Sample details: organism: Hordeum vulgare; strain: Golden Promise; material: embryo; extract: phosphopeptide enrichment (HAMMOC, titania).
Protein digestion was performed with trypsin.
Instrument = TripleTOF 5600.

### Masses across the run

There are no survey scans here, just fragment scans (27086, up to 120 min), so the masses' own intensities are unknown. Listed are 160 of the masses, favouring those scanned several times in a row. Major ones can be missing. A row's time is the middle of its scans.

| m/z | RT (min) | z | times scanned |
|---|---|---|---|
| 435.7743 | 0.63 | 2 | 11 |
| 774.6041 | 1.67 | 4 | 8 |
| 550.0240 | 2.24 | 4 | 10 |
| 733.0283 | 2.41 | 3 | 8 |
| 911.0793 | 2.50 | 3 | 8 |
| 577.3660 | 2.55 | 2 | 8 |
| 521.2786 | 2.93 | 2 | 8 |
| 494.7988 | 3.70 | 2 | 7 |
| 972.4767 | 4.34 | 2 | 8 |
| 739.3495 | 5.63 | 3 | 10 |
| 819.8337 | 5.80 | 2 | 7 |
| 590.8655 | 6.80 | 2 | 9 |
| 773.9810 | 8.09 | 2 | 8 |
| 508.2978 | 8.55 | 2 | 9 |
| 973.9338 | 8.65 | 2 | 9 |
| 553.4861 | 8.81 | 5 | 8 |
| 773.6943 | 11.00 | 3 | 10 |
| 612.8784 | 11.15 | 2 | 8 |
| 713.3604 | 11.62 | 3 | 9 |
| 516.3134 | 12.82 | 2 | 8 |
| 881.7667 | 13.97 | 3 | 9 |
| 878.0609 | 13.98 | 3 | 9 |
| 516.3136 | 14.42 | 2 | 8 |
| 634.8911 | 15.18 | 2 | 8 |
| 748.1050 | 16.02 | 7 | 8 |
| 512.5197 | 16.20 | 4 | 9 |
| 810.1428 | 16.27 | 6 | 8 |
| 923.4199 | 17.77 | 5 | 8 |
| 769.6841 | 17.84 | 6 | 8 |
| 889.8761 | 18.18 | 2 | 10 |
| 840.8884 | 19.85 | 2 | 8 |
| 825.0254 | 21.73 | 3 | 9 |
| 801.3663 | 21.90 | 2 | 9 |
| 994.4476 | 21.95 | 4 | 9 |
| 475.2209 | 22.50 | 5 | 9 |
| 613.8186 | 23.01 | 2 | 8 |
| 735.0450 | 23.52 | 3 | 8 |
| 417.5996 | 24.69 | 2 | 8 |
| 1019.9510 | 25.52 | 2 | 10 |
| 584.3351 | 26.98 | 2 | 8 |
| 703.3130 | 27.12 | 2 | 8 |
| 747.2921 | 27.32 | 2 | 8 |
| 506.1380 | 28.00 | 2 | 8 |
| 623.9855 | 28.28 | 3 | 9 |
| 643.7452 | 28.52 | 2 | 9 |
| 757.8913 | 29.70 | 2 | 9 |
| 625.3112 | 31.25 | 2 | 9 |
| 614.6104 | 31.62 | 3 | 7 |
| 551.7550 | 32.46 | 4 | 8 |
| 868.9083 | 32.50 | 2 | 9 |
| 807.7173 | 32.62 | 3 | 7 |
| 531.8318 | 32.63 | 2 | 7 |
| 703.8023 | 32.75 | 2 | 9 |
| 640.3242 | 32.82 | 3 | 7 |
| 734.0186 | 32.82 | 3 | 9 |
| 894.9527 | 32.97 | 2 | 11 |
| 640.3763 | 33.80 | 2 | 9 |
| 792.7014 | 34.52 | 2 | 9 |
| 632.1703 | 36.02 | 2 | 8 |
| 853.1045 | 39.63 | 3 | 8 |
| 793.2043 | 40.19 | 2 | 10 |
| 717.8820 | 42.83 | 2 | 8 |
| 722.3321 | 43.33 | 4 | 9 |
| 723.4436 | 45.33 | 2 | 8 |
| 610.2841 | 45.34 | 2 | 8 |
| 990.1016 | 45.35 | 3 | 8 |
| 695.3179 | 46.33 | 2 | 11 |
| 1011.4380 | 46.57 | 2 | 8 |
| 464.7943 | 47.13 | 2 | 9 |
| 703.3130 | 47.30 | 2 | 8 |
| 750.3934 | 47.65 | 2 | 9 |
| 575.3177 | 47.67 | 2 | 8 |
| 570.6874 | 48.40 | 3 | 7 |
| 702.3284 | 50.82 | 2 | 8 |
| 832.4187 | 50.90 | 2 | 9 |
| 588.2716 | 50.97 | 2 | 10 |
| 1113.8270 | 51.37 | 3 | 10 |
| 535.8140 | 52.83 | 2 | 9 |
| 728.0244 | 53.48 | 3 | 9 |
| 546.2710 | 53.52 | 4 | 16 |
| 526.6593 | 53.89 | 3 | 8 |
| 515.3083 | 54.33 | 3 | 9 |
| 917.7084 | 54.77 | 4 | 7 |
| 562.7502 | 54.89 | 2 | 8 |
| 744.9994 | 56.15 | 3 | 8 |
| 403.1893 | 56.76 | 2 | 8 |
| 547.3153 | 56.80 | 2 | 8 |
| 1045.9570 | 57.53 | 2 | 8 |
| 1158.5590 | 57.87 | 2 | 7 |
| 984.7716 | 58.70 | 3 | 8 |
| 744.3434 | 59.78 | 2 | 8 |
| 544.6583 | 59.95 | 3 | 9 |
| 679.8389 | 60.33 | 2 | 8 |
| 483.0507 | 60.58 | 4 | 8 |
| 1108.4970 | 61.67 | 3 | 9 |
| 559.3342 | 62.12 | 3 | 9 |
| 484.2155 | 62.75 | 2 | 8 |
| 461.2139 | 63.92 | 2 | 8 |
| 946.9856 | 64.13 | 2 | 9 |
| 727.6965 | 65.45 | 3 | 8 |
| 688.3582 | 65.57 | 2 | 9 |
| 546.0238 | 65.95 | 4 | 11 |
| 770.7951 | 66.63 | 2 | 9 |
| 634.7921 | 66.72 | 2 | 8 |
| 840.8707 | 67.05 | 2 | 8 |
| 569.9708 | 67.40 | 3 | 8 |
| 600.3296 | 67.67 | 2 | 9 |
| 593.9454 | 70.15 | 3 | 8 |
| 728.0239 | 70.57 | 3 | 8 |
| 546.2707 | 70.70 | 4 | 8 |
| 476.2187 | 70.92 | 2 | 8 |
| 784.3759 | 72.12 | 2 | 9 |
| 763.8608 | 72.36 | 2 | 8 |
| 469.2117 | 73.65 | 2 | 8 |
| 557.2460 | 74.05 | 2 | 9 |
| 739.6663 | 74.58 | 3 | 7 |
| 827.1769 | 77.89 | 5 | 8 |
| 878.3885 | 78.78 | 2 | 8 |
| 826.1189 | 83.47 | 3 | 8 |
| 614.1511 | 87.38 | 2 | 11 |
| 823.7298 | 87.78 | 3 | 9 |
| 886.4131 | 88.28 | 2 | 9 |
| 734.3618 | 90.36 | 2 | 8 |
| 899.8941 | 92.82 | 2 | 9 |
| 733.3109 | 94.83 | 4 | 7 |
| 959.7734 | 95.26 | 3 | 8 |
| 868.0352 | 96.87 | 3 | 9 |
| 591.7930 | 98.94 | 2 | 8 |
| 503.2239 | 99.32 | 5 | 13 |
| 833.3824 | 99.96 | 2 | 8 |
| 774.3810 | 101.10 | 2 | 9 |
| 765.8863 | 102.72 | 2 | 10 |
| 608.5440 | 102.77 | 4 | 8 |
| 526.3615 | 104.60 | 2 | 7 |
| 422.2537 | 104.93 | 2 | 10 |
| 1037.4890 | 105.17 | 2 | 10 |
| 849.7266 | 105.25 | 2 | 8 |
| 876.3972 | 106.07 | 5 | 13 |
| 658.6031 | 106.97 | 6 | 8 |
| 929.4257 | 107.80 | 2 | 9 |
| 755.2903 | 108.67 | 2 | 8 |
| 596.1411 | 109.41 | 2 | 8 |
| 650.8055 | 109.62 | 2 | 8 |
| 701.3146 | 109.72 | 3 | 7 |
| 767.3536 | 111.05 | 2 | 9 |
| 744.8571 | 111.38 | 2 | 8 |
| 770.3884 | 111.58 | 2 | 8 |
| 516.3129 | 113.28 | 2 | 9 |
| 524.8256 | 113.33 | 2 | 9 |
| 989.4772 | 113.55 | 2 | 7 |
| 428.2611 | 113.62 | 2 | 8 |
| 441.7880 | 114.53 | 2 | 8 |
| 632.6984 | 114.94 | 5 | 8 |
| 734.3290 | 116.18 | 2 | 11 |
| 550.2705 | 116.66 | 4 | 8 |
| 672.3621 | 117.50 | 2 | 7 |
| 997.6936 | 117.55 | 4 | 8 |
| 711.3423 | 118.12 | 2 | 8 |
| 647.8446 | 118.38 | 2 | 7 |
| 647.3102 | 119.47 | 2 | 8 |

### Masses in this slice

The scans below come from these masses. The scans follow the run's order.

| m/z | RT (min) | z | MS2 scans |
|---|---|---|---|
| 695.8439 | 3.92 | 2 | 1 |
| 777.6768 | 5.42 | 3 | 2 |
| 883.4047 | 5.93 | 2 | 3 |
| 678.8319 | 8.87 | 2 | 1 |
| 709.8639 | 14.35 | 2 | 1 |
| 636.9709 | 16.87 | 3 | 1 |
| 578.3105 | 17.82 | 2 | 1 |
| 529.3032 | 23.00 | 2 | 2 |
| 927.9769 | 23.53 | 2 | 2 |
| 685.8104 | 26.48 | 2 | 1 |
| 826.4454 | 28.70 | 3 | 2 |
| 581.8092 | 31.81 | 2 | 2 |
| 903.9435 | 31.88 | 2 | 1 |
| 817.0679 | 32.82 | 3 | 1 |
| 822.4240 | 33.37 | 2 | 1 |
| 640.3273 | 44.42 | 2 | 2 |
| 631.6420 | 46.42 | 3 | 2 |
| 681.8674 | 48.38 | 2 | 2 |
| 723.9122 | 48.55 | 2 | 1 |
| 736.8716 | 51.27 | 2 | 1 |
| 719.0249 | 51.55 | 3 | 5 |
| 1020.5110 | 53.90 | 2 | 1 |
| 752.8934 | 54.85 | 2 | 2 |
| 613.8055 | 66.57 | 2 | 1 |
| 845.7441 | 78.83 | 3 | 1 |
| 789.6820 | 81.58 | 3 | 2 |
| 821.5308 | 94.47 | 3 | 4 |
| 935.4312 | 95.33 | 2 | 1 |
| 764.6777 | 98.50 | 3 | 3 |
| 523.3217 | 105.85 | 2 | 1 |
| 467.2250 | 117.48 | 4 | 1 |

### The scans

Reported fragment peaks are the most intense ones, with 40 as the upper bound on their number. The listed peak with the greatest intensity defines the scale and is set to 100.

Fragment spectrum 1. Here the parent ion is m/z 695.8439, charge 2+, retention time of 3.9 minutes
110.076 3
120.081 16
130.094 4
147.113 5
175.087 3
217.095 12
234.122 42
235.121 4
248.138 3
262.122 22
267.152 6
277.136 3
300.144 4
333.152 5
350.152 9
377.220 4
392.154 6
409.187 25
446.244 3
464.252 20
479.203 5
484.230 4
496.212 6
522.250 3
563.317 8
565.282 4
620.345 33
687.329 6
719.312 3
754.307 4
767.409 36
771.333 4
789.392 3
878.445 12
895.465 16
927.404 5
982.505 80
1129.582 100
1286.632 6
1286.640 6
Assignments: 147.11 [y1], 377.22 [y3], 464.25 [y4], 563.32 [y5], 620.35 [y6], 767.41 [y7], 895.47 [y8], 982.51 [y9], 1129.58 [y10], 565.28 [y10(2+)], 262.12 [b2], 409.19 [b3], 496.21 [b4], 771.33 [b6], 446.24 [y4-H2O], 878.45 [y8-NH3], 392.15 [b3-NH3], 754.31 [b6-NH3], 234.12 [a2], 687.33 [prec-NH3(2+)], 333.15 [int. QFG], 120.08 [Imm-F]
Best candidate: NFFSQFGVSMVK (0.99)

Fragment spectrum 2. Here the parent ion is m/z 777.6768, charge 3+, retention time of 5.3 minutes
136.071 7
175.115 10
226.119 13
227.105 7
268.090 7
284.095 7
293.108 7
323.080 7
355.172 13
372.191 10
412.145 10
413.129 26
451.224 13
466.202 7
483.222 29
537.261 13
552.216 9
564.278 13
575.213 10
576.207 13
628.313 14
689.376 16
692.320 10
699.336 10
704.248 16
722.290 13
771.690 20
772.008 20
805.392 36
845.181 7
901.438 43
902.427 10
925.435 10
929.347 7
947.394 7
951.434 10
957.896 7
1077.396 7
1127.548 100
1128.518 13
Assignments: 689.38 [y5], 901.44 [y7], 451.22 [y7(2+)], 1127.55 [y9], 564.28 [y9(2+)], 628.31 [y10(2+)], 805.39 [y13(2+)], 951.43 [y15(2+)], 412.15 [b4-H2O], 413.13 [b4-NH3], 575.21 [b5-H2O], 704.25 [b6-H2O], 929.35 [b8-H2O], 772.01 [prec-NH3(3+)], 226.12 [int. PQ], 227.11 [int. EP], 483.22 [int. PQEQ]
Best candidate: QDGEYEPQEQPEPDTHYIR (0.90)

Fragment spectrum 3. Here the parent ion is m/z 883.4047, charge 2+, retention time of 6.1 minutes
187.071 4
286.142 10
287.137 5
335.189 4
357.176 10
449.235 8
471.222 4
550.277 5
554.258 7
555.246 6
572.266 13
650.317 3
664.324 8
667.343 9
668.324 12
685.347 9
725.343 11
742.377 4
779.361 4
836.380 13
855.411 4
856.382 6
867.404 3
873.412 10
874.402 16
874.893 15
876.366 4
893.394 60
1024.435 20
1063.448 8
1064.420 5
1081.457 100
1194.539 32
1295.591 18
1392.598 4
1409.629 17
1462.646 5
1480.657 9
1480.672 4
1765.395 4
Assignments: 335.19 [y3], 449.24 [y4], 550.28 [y5], 664.32 [y6], 836.38 [y8], 893.39 [y9], 1024.44 [y10], 1081.46 [y11], 1194.54 [y12], 1295.59 [y13], 1409.63 [y14], 1480.67 [y15], 187.07 [b2], 286.14 [b3], 357.18 [b4], 471.22 [b5], 572.27 [b6], 685.35 [b7], 742.38 [b8], 873.41 [b9], 876.37 [y9-NH3], 1063.45 [y11-H2O], 1064.42 [y11-NH3], 1392.60 [y14-NH3], 1462.65 [y15-H2O], 554.26 [b6-H2O], 667.34 [b7-H2O], 668.32 [b7-NH3], 725.34 [b8-NH3], 856.38 [b9-NH3], 874.40 [prec-H2O(2+)], 874.89 [prec-NH3(2+)], 287.14 [int. ANT]
Best candidate: DAVANTLGMGGDNTNTSK (0.99)

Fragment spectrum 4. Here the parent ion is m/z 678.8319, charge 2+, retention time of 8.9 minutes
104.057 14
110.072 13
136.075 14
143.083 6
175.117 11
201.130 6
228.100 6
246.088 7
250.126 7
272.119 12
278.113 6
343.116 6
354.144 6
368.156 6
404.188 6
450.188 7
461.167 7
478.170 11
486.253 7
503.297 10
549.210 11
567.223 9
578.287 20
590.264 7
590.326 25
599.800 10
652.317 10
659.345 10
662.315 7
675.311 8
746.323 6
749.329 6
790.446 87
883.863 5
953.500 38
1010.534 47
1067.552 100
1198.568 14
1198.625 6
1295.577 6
Assignments: 175.12 [y1], 503.30 [y4], 590.33 [y5], 790.45 [y7], 953.50 [y8], 1010.53 [y9], 1067.55 [y10], 1198.57 [y11], 599.80 [y11(2+)], 567.22 [b6], 659.35 [y6-H2O], 549.21 [b6-H2O], 749.33 [b8-H2O], 278.11 [int. GGY], 136.08 [Imm-Y]
Best candidate: ASMGGYISSQTVR (0.99)

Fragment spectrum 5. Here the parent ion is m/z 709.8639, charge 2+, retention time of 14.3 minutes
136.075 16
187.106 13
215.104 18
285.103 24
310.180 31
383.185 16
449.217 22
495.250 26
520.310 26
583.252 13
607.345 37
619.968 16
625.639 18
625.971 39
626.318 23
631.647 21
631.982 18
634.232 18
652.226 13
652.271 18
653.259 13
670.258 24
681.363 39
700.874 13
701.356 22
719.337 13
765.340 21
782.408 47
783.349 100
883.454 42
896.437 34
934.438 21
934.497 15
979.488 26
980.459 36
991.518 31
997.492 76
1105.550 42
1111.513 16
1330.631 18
Assignments: 310.18 [y2], 520.31 [y4], 607.35 [y5], 934.50 [y8], 991.52 [y9], 1105.55 [y10], 215.10 [b2], 187.11 [a2], 700.87 [prec-H2O(2+)], 701.36 [prec-NH3(2+)], 136.08 [Imm-Y]
Best candidate: VDVNGNNVSPLYK (0.99)

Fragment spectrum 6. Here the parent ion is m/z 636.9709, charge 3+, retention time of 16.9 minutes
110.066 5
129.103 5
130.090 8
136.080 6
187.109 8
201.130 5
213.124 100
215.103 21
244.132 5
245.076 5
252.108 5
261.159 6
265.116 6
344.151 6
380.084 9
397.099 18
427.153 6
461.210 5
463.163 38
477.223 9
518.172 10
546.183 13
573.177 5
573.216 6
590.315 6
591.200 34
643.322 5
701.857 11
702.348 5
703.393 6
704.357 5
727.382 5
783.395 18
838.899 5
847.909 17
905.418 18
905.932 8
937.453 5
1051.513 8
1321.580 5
Assignments: 261.16 [y2], 590.32 [y5], 703.39 [y6], 937.45 [y8], 1051.51 [y9], 701.86 [y12(2+)], 783.40 [y13(2+)], 847.91 [y14(2+)], 905.42 [y15(2+)], 215.10 [b2], 344.15 [b3], 129.10 [y1-H2O], 244.13 [y2-NH3], 838.90 [y14-H2O(2+)], 187.11 [a2]
Best candidate: VDEYITHNM[Oxidation]SLTDINK (0.99)

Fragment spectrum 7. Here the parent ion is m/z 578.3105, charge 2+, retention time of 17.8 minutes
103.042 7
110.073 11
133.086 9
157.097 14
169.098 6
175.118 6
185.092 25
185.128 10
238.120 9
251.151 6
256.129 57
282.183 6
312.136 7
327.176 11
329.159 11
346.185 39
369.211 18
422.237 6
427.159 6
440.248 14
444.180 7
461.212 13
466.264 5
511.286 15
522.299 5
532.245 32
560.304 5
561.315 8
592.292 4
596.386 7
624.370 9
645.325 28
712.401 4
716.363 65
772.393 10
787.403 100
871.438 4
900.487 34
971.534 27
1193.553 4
Assignments: 175.12 [y1], 346.19 [y3], 461.21 [y4], 532.25 [y5], 645.33 [y6], 716.36 [y7], 787.40 [y8], 900.49 [y9], 971.53 [y10], 185.09 [b2], 256.13 [b3], 369.21 [b4], 440.25 [b5], 511.29 [b6], 624.37 [b7], 329.16 [y3-NH3], 444.18 [y4-NH3], 238.12 [b3-H2O], 422.24 [b5-H2O], 157.10 [a2], 169.10 [int. PA], 185.13 [int. AL], 282.18 [int. PAL]
Best candidate: SPALAALADGNR (0.99)

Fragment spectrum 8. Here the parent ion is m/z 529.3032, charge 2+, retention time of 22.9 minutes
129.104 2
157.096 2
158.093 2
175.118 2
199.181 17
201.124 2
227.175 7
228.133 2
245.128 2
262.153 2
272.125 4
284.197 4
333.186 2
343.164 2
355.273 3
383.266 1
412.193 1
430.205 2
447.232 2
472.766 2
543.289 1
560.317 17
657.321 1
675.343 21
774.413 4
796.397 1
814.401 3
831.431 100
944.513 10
Assignments: 175.12 [y1], 262.15 [y2], 333.19 [y3], 447.23 [y4], 560.32 [y5], 675.34 [y6], 774.41 [y7], 831.43 [y8], 944.51 [y9], 472.77 [y9(2+)], 227.18 [b2], 284.20 [b3], 383.27 [b4], 158.09 [y1-NH3], 245.13 [y2-NH3], 430.21 [y4-NH3], 543.29 [y5-NH3], 657.32 [y6-H2O], 814.40 [y8-NH3], 199.18 [a2], 355.27 [a4], 157.10 [int. GV], 228.13 [int. LN], 272.13 [int. GVD], 343.16 [int. DLN]
Best candidate: IIGVDLNASR (0.99)

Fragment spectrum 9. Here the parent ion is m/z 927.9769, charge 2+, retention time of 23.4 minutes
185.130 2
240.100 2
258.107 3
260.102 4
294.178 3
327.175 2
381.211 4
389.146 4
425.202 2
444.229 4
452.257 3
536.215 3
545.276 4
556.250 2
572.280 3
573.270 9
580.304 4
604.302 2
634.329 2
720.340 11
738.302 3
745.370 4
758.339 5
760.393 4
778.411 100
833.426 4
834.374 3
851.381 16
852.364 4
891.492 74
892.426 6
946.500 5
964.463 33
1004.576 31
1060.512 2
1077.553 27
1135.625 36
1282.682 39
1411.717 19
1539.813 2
Assignments: 294.18 [y2], 381.21 [y3], 452.26 [y4], 580.30 [y6], 778.41 [y8], 891.49 [y9], 1004.58 [y10], 1135.63 [y11], 1282.68 [y12], 1411.72 [y13], 1539.81 [y14], 185.13 [b2], 444.23 [b4], 573.27 [b5], 720.34 [b6], 851.38 [b7], 964.46 [b8], 1077.55 [b9], 760.39 [y8-H2O], 556.25 [b5-NH3], 1060.51 [b9-NH3], 545.28 [a5], 240.10 [int. QE-H2O], 258.11 [int. QE], 389.15 [int. MQE], 536.22 [int. MQEF]
Best candidate: LAMQEFMILPTGAASFK (0.99)

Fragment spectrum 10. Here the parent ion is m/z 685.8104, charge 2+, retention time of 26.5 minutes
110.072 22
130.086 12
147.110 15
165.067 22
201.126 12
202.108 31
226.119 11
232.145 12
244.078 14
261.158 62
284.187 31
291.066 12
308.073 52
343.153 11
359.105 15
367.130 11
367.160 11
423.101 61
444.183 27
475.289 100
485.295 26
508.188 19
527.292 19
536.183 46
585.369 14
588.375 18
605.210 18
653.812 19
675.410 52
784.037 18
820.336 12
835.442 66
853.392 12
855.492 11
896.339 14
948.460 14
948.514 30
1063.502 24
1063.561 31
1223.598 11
Assignments: 147.11 [y1], 261.16 [y2], 475.29 [y4], 588.38 [y5], 675.41 [y6], 835.44 [y7], 948.51 [y8], 1063.56 [y9], 1223.60 [y10], 308.07 [b2], 423.10 [b3], 536.18 [b4], 896.34 [b7], 130.09 [y1-NH3], 244.08 [b2-CH4SO], 359.11 [b3-CH4SO], 653.81 [prec-CH4SO(2+)], 201.13 [int. SI]
Best candidate: M[Oxidation]C[Carbamidomethyl]DLC[Carbamidomethyl]SITLNK (0.99)

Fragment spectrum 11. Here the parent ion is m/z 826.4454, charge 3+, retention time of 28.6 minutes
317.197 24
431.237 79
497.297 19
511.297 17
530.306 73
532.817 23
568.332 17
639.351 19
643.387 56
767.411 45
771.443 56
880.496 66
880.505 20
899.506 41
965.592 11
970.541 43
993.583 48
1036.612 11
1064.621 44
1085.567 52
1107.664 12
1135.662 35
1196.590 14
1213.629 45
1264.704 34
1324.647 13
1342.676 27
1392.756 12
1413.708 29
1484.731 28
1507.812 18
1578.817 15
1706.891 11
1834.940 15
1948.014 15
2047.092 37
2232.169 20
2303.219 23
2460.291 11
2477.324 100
Assignments: 317.20 [y3], 431.24 [y4], 530.31 [y5], 643.39 [y6], 771.44 [y7], 899.51 [y8], 970.54 [y9], 1085.57 [y10], 1213.63 [y11], 1342.68 [y12], 1413.71 [y13], 1484.73 [y14], 511.30 [b5], 639.35 [b6], 767.41 [b7], 880.50 [b8], 993.58 [b9], 497.30 [b9(2+)], 1064.62 [b10], 532.82 [b10(2+)], 1135.66 [b11], 568.33 [b11(2+)], 1264.70 [b12], 1392.76 [b13], 1507.81 [b14], 1578.82 [b15], 1706.89 [b16], 1834.94 [b17], 1948.01 [b18], 2047.09 [b19], 2232.17 [b21], 2303.22 [b22], 1196.59 [y11-NH3], 1324.65 [y12-H2O], 965.59 [a9], 1107.66 [a11], 2477.32 [prec]
Best candidate: RPSGIQQLLAAEQDAQQIVNAAR (0.99)

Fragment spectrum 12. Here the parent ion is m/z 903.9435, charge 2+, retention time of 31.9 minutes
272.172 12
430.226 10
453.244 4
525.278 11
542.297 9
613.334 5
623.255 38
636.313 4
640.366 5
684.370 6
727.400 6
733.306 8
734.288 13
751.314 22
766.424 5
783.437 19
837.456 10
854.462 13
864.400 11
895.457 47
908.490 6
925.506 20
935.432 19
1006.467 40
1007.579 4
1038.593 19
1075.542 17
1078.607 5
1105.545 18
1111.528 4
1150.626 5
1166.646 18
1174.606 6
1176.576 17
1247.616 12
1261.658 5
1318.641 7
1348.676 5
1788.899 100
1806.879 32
Assignments: 430.23 [y4], 640.37 [y6], 727.40 [y7], 1075.54 [y10], 1174.61 [y11], 1261.66 [y12], 1348.68 [y13], 837.46 [y8-H2O], 1806.88 [prec]
Best candidate: ELDTSSVGYQSPLPADK (0.90)

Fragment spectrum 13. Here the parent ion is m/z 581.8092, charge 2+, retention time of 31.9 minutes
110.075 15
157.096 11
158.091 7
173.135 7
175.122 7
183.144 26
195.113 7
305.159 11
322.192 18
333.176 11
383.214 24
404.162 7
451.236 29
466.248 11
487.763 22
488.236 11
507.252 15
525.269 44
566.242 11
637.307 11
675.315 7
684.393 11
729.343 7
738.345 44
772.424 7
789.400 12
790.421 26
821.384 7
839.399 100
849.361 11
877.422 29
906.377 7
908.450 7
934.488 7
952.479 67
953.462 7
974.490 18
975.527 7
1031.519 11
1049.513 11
Assignments: 175.12 [y1], 322.19 [y2], 451.24 [y3], 637.31 [y5], 738.35 [y6], 839.40 [y7], 952.48 [y8], 1049.51 [y9], 525.27 [y9(2+)], 158.09 [y1-NH3], 305.16 [y2-NH3], 821.38 [y7-H2O], 934.49 [y8-H2O], 1031.52 [y9-H2O]
Best candidate: IPLTTADEFR (0.99)

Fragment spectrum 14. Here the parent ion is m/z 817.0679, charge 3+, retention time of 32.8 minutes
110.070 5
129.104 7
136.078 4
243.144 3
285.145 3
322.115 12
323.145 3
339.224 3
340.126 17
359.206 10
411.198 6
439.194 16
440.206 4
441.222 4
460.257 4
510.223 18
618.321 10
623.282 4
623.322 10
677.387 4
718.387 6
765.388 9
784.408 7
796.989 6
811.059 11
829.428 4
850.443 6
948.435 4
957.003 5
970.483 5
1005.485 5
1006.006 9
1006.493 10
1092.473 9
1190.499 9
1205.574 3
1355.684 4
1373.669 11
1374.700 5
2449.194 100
Assignments: 359.21 [y3], 460.26 [y4], 618.32 [y6], 765.39 [y7], 1190.50 [y11], 970.48 [y18(2+)], 1006.01 [y19(2+)], 340.13 [b3], 439.19 [b4], 510.22 [b5], 623.32 [b6], 850.44 [b8], 948.44 [y9-H3PO4], 1005.49 [y10-H3PO4], 1205.57 [y12-H3PO4], 1373.67 [y14-H3PO4], 957.00 [y19-H3PO4(2+)], 322.12 [b3-H2O], 718.39 [b7-H2O], 411.20 [a4], 784.41 [prec-H3PO4(3+)], 811.06 [prec-H2O(3+)], 2449.19 [prec], 243.14 [int. NK], 110.07 [Imm-H]
Best candidate: SDHVAILNKPAISGNS[Phospho]FSATPSR (0.85); or SDHVAILNKPAIS[Phospho]GNSFSATPSR (0.10)

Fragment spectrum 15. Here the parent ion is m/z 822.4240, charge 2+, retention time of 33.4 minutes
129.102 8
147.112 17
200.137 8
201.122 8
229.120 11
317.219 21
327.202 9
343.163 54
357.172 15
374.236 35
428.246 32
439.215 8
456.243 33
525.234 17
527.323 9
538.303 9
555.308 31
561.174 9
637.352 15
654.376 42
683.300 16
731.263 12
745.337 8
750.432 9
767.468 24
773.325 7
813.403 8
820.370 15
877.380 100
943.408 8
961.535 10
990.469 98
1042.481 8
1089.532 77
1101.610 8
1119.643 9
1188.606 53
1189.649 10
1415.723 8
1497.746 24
Assignments: 147.11 [y1], 317.22 [y3], 374.24 [y4], 525.23 [y5], 683.30 [y7], 820.37 [y8], 877.38 [y9], 990.47 [y10], 1089.53 [y11], 1188.61 [y12], 1415.72 [y14], 229.12 [b2], 343.16 [b3], 456.24 [b4], 555.31 [b5], 654.38 [b6], 767.47 [b7], 961.54 [b9], 1497.75 [b15], 129.10 [y1-H2O], 439.22 [b4-NH3], 637.35 [b6-NH3], 750.43 [b7-NH3], 1101.61 [b11-H2O], 201.12 [a2], 428.25 [a4], 327.20 [int. NIV]
Best candidate: VENIVVIGHSAC[Trioxidation]GGIK (0.90)

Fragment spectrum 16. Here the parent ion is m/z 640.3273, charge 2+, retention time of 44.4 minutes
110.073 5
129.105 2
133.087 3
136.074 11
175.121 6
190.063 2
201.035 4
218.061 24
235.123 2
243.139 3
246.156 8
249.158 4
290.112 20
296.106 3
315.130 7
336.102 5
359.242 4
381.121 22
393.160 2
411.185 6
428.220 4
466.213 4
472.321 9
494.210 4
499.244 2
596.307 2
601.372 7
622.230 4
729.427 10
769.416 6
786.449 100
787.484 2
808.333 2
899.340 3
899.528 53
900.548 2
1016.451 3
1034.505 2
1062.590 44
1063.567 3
Assignments: 175.12 [y1], 246.16 [y2], 359.24 [y3], 472.32 [y4], 601.37 [y5], 729.43 [y6], 786.45 [y7], 899.53 [y8], 1062.59 [y9], 218.06 [b2], 381.12 [b3], 494.21 [b4], 808.33 [b7], 1034.51 [b9], 769.42 [y7-NH3], 190.06 [a2], 466.21 [a4], 315.13 [int. GQE], 136.07 [Imm-Y]
Best candidate: GC[Carbamidomethyl]YIGQELIAR (0.99)

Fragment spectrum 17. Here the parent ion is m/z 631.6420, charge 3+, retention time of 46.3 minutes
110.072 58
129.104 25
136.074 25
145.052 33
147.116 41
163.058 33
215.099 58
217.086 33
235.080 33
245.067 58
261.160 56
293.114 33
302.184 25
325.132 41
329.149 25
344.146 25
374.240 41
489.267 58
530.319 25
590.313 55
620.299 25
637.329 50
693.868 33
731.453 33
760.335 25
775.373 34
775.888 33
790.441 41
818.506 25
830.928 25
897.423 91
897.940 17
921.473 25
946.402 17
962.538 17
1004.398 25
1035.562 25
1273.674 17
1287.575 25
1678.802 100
Relative to scan 6, the neutral mass is about 15.99 Da lighter. The peaks in common include that scan's b2, b3, y2 and y5. Shifted by that mass, divided by the ion's charge: that scan's y8 to 921.47, y12(2+) to 693.87, y15(2+) to 897.42.
Assignments: 261.16 [y2], 374.24 [y3], 489.27 [y4], 590.31 [y5], 790.44 [y7], 921.47 [y8], 693.87 [y12(2+)], 775.37 [y13(2+)], 1678.80 [y14], 897.42 [y15(2+)], 215.10 [b2], 344.15 [b3], 620.30 [b5], 760.34 [b13(2+)], 293.11 [int. EY], 110.07 [Imm-H], 136.07 [Imm-Y]
Best candidate: VDEYITHNMSLTDINK (0.99)

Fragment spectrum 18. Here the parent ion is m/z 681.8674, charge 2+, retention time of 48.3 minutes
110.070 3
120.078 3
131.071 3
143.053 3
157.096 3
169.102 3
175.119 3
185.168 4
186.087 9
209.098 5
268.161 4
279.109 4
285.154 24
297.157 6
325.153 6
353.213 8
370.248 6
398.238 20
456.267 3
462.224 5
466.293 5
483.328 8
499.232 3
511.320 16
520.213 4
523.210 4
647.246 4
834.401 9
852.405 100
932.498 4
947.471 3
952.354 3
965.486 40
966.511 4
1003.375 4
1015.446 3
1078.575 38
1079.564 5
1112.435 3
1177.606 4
Assignments: 852.41 [y8], 965.49 [y9], 1078.58 [y10], 186.09 [b2], 285.15 [b3], 398.24 [b4], 511.32 [b5], 834.40 [y8-H2O], 947.47 [y9-H2O], 483.33 [a5], 120.08 [Imm-F]
Best candidate: ANVILPSSAFSEK (0.85); or anything else (0.15)

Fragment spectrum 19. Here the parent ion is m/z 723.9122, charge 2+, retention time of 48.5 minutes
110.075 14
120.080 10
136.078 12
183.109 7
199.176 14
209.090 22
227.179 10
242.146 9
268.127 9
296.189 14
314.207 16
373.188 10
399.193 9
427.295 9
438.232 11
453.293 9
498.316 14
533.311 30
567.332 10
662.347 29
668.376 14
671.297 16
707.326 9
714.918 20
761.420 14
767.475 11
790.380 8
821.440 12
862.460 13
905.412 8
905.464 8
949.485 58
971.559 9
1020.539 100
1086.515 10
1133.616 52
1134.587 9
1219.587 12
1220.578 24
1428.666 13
Assignments: 533.31 [y5], 662.35 [y6], 761.42 [y7], 862.46 [y8], 949.49 [y9], 1020.54 [y10], 1133.62 [y11], 314.21 [b3], 427.30 [b4], 971.56 [b10], 767.48 [b8-H2O], 714.92 [prec-H2O(2+)]
Best candidate: VTILASTVEGSTIR (0.50); or VTLLASTVEGSTIR (0.50)

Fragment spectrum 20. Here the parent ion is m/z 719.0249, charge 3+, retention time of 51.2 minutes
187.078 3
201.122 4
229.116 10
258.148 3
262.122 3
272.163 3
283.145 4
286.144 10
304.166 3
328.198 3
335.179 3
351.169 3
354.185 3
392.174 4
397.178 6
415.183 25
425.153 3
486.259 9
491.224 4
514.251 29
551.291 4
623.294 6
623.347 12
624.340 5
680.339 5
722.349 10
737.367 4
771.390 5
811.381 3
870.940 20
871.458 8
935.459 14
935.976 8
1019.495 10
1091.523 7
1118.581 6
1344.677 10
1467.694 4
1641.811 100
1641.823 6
Assignments: 1091.52 [y9], 1344.68 [y11], 737.37 [y12(2+)], 1641.81 [y14], 870.94 [y15(2+)], 935.46 [y16(2+)], 286.14 [b3], 415.18 [b4], 514.25 [b5], 811.38 [b8], 397.18 [b4-H2O], 258.15 [a3], 201.12 [int. VE-CO], 229.12 [int. VE], 551.29 [int. PAEPR]
Best candidate: ADVEVPAEPRPGQADYWVR (0.90)

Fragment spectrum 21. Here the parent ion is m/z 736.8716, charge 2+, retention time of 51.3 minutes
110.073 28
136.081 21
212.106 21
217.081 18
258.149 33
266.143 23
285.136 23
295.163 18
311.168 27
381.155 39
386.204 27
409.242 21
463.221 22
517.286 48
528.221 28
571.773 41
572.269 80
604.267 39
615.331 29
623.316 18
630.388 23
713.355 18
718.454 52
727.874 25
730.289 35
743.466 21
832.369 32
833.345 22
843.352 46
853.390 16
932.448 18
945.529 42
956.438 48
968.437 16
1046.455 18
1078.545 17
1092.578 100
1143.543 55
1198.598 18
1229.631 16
Assignments: 630.39 [y5], 743.47 [y6], 945.53 [y8], 1092.58 [y9], 1229.63 [y10], 615.33 [y10(2+)], 381.16 [b3], 528.22 [b4], 730.29 [b6], 843.35 [b7], 956.44 [b8], 1198.60 [b10], 258.15 [y2-NH3], 386.20 [y3-H2O], 727.87 [prec-H2O(2+)], 285.14 [int. HF], 463.22 [int. FSDL], 110.07 [Imm-H]
Best candidate: DQHFSDLILEQK (0.99)

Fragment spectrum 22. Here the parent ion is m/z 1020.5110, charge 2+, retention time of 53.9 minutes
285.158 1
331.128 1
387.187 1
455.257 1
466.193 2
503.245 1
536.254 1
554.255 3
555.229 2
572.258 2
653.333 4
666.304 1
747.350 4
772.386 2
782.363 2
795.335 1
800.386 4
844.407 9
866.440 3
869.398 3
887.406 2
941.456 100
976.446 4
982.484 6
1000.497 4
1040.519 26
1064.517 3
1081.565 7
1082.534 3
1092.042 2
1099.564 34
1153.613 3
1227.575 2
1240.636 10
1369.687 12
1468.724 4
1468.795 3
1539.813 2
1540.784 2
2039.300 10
Assignments: 747.35 [y7], 844.41 [y8], 941.46 [y9], 1040.52 [y10], 1153.61 [y11], 1240.64 [y12], 1369.69 [y13], 1468.72 [y14], 1539.81 [y15], 331.13 [b3], 572.26 [b6], 800.39 [b8], 887.41 [b9], 1000.50 [b10], 1099.56 [b11], 387.19 [y3-H2O], 554.26 [b6-H2O], 653.33 [b7-H2O], 782.36 [b8-H2O], 869.40 [b9-H2O], 982.48 [b10-H2O], 1081.57 [b11-H2O], 1082.53 [b11-NH3], 772.39 [a8], 285.16 [int. NGL]
Best candidate: SENGLAVESIVPPPASSEEK (0.99)

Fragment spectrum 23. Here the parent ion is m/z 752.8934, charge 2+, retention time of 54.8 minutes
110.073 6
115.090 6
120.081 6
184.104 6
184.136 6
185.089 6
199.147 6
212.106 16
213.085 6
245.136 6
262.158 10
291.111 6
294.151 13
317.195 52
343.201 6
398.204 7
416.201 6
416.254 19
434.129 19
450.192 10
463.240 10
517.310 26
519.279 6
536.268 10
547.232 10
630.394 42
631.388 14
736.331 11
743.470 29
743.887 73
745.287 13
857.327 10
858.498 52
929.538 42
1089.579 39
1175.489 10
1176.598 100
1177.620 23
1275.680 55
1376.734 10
Assignments: 317.20 [y3], 416.25 [y4], 517.31 [y5], 630.39 [y6], 743.47 [y7], 858.50 [y8], 929.54 [y9], 1089.58 [y10], 1176.60 [y11], 1275.68 [y12], 1376.73 [y13], 212.11 [b2-H2O], 213.09 [b2-NH3], 398.20 [b4-H2O], 745.29 [b7-NH3], 743.89 [prec-H2O(2+)], 343.20 [int. TVAA]
Best candidate: QTVSC[Carbamidomethyl]ADILTVAAR (0.99)

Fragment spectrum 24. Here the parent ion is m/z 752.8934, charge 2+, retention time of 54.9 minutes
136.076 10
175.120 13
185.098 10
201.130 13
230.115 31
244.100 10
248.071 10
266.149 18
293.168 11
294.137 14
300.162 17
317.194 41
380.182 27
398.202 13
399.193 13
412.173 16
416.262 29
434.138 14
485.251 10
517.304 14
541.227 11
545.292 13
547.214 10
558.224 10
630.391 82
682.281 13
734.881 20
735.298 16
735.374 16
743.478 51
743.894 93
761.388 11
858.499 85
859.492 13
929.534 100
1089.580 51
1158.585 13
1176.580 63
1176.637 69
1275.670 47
The same precursor as scan 23 and at about the same time. The peaks in common include that scan's y4, y5, y6, y7, y8, y9, y10 and y12.
Assignments: 175.12 [y1], 317.19 [y3], 416.26 [y4], 517.30 [y5], 630.39 [y6], 743.48 [y7], 858.50 [y8], 929.53 [y9], 1089.58 [y10], 545.29 [y10(2+)], 1275.67 [y12], 230.12 [b2], 300.16 [y3-NH3], 1158.59 [y11-H2O], 398.20 [b4-H2O], 399.19 [b4-NH3], 558.22 [b5-H2O], 743.89 [prec-H2O(2+)], 248.07 [int. SC[Carbamidomethyl]], 434.14 [int. SC[Carbamidomethyl]AD]
Best candidate: QTVSC[Carbamidomethyl]ADILTVAAR (0.99)

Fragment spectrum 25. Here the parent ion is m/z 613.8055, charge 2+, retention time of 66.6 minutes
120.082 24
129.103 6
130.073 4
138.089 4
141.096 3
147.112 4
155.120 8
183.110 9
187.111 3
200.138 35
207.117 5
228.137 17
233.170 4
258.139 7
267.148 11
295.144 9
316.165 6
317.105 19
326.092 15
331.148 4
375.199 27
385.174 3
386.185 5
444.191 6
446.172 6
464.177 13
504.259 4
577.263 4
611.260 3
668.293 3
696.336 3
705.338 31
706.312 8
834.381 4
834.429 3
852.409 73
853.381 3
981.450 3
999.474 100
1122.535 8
Assignments: 147.11 [y1], 504.26 [y4], 705.34 [y6], 852.41 [y7], 999.47 [y8], 228.14 [b2], 375.20 [b3], 129.10 [y1-H2O], 981.45 [y8-H2O], 706.31 [b6-NH3], 200.14 [a2], 267.15 [int. FF-CO], 295.14 [int. FF], 317.11 [int. SND], 464.18 [int. FSND], 120.08 [Imm-F]
Best candidate: NLFFSNDIEK (0.99)

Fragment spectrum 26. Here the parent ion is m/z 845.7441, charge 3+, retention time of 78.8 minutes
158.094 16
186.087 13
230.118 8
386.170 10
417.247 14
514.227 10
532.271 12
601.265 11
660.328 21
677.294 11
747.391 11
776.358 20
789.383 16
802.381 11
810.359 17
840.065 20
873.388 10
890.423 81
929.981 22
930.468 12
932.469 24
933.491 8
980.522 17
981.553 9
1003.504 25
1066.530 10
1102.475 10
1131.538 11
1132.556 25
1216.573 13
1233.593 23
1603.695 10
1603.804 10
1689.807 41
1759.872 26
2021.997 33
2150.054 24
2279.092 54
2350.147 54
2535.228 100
Assignments: 417.25 [y3], 532.27 [y4], 660.33 [y5], 789.38 [y6], 890.42 [y7], 1003.50 [y8], 1132.56 [y9], 1233.59 [y10], 802.38 [y13(2+)], 1759.87 [y14], 929.98 [y15(2+)], 2022.00 [y16], 2150.05 [y17], 2279.09 [y18], 2350.15 [y19], 186.09 [b2], 386.17 [b4], 514.23 [b5], 677.29 [b6], 776.36 [b7], 932.47 [b8], 873.39 [y7-NH3], 1216.57 [y10-NH3], 1066.53 [y17-H2O(2+)], 1131.54 [y18-NH3(2+)], 158.09 [a2], 840.07 [prec-NH3(3+)], 2535.23 [prec], 601.27 [int. PC[Carbamidomethyl]ITE]
Best candidate: NAAEQYVRPC[Carbamidomethyl]ITEITEQDLER (0.99)

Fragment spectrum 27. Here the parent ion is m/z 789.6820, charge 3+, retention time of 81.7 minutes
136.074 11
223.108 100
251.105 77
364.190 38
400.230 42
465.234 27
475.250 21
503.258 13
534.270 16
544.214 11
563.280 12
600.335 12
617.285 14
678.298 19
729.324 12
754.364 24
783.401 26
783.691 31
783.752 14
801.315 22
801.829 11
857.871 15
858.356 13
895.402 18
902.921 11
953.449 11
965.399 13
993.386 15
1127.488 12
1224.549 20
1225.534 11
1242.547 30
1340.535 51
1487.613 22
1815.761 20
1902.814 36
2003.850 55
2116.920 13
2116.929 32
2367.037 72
Assignments: 400.23 [y3], 993.39 [y8], 1340.54 [y11], 1487.61 [y12], 801.32 [y13(2+)], 857.87 [y14(2+)], 1815.76 [y15], 1902.81 [y16], 2003.85 [y17], 2116.93 [y18], 251.11 [b2], 364.19 [b3], 465.23 [b4], 895.40 [y8-H3PO4], 1242.55 [y11-H3PO4], 902.92 [y16-H3PO4(2+)], 953.45 [y17-H3PO4(2+)], 223.11 [a2], 783.69 [prec-H2O(3+)], 2367.04 [prec], 136.07 [Imm-Y]
Best candidate: SYLTSTLNFPSYHDSSS[Phospho]PQR (0.50); or SYLTSTLNFPSYHDS[Phospho]SSPQR (0.30); or SYLTSTLNFPSYHDSS[Phospho]SPQR (0.20)

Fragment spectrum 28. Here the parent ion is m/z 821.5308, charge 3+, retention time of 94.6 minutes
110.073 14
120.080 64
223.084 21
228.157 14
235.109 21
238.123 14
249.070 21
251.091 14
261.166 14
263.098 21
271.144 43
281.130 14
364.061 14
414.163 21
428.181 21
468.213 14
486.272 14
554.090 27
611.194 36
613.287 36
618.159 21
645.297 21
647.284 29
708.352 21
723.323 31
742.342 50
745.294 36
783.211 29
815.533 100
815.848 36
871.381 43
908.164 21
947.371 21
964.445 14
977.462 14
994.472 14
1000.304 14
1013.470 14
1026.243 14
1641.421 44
Assignments: none made
Best candidate: unidentified

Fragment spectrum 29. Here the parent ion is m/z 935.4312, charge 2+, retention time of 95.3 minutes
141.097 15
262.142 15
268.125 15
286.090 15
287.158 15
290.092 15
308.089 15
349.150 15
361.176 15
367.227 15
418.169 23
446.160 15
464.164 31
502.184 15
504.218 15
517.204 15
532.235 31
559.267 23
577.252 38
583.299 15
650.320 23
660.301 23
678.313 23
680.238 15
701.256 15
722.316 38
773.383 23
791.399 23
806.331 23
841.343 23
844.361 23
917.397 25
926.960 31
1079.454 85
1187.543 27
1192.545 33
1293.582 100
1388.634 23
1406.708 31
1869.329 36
Assignments: 722.32 [y6], 1079.45 [y9], 1192.55 [y10], 1293.58 [y11], 1406.71 [y12], 577.25 [b6], 678.31 [b7], 791.40 [b8], 418.17 [y3-H2O], 446.16 [b5-H2O], 660.30 [b7-H2O], 773.38 [b8-H2O], 349.15 [int. GSGF]
Best candidate: DGSGFITIDELSQAC[Carbamidomethyl]EK (0.90)

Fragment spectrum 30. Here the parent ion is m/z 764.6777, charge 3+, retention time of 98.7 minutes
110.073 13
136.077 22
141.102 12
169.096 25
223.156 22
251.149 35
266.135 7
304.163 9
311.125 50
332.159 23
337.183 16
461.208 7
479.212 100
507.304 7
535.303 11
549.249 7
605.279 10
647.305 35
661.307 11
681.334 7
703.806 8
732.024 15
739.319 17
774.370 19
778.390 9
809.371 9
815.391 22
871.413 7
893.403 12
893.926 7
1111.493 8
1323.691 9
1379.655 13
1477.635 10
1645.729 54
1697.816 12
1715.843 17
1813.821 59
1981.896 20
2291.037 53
Assignments: 311.13 [y2], 479.21 [y4], 647.31 [y6], 815.39 [y8], 251.15 [b2], 535.30 [b6], 703.81 [b14(2+)], 1477.64 [b15], 739.32 [b15(2+)], 1645.73 [b17], 1813.82 [b19], 1981.90 [b21], 461.21 [y4-H2O], 778.39 [b9-H3PO4], 1379.66 [b15-H3PO4], 774.37 [b17-H3PO4(2+)], 1715.84 [b19-H3PO4], 223.16 [a2], 507.30 [a6], 732.02 [prec-H3PO4(3+)], 141.10 [int. AP-CO], 169.10 [int. AP], 332.16 [int. PAY], 110.07 [Imm-H], 136.08 [Imm-Y]
Best candidate: HLGGAVS[Phospho]SSQHHGAAPAPAPAYE (0.35); or HLGGAVSSS[Phospho]QHHGAAPAPAPAYE (0.25); or HLGGAVSS[Phospho]SQHHGAAPAPAPAYE (0.25)

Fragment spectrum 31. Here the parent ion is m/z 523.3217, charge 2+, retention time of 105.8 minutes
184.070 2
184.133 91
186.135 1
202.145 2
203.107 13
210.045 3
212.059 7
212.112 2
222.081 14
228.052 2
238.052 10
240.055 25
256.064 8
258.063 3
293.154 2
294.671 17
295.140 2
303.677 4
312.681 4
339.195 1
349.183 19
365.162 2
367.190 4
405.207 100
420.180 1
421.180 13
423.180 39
Assignments: none made
Best candidate: unidentified

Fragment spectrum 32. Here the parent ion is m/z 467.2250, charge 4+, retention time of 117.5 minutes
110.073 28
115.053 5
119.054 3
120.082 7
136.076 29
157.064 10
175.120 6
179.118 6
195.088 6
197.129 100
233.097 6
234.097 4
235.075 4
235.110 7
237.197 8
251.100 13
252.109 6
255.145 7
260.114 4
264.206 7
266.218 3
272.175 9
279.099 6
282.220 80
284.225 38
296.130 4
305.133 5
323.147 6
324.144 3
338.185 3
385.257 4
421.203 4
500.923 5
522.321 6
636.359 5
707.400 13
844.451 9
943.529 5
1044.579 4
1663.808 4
Assignments: 175.12 [y1], 272.18 [y2], 385.26 [y3], 522.32 [y4], 636.36 [y5], 707.40 [y6], 844.45 [y7], 943.53 [y8], 1044.58 [y9], 500.92 [y13(3+)], 1663.81 [y14], 255.15 [y2-NH3], 323.15 [int. HAN], 338.19 [int. HTV], 110.07 [Imm-H], 120.08 [Imm-F], 136.08 [Imm-Y]
Best candidate: SDYDFGHTVHANHLPR (0.90)

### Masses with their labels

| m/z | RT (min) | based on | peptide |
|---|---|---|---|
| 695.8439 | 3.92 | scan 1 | NFFSQFGVSMVK |
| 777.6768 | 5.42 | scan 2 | QDGEYEPQEQPEPDTHYIR |
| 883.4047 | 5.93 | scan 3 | DAVANTLGMGGDNTNTSK |
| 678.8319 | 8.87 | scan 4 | ASMGGYISSQTVR |
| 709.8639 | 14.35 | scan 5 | VDVNGNNVSPLYK |
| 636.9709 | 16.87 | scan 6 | VDEYITHNM[Oxidation]SLTDINK |
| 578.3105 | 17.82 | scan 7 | SPALAALADGNR |
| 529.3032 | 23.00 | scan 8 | IIGVDLNASR |
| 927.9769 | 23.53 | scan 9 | LAMQEFMILPTGAASFK |
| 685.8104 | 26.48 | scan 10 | M[Oxidation]C[Carbamidomethyl]DLC[Carbamidomethyl]SITLNK |
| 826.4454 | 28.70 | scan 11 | RPSGIQQLLAAEQDAQQIVNAAR |
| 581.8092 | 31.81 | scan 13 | IPLTTADEFR |
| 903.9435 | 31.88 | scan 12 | ELDTSSVGYQSPLPADK |
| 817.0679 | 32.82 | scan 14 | SDHVAILNKPAISGNS[Phospho]FSATPSR (site uncertain) |
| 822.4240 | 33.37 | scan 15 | VENIVVIGHSAC[Trioxidation]GGIK |
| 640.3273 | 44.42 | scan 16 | GC[Carbamidomethyl]YIGQELIAR |
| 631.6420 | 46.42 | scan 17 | VDEYITHNMSLTDINK |
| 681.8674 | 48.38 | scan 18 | ANVILPSSAFSEK |
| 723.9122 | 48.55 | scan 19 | VTILASTVEGSTIR (I or L uncertain) |
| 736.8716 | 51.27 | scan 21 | DQHFSDLILEQK |
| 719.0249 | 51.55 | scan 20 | ADVEVPAEPRPGQADYWVR |
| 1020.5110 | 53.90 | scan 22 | SENGLAVESIVPPPASSEEK |
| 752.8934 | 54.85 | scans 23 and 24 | QTVSC[Carbamidomethyl]ADILTVAAR |
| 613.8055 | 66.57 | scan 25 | NLFFSNDIEK |
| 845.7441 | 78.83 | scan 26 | NAAEQYVRPC[Carbamidomethyl]ITEITEQDLER |
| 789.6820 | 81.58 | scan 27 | SYLTSTLNFPSYHDSSS[Phospho]PQR (site uncertain) |
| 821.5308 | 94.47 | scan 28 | unknown |
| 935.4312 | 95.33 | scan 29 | DGSGFITIDELSQAC[Carbamidomethyl]EK |
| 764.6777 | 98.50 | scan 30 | HLGGAVS[Phospho]SSQHHGAAPAPAPAYE (site uncertain) |
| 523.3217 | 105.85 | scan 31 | unknown |
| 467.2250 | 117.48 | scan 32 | SDYDFGHTVHANHLPR |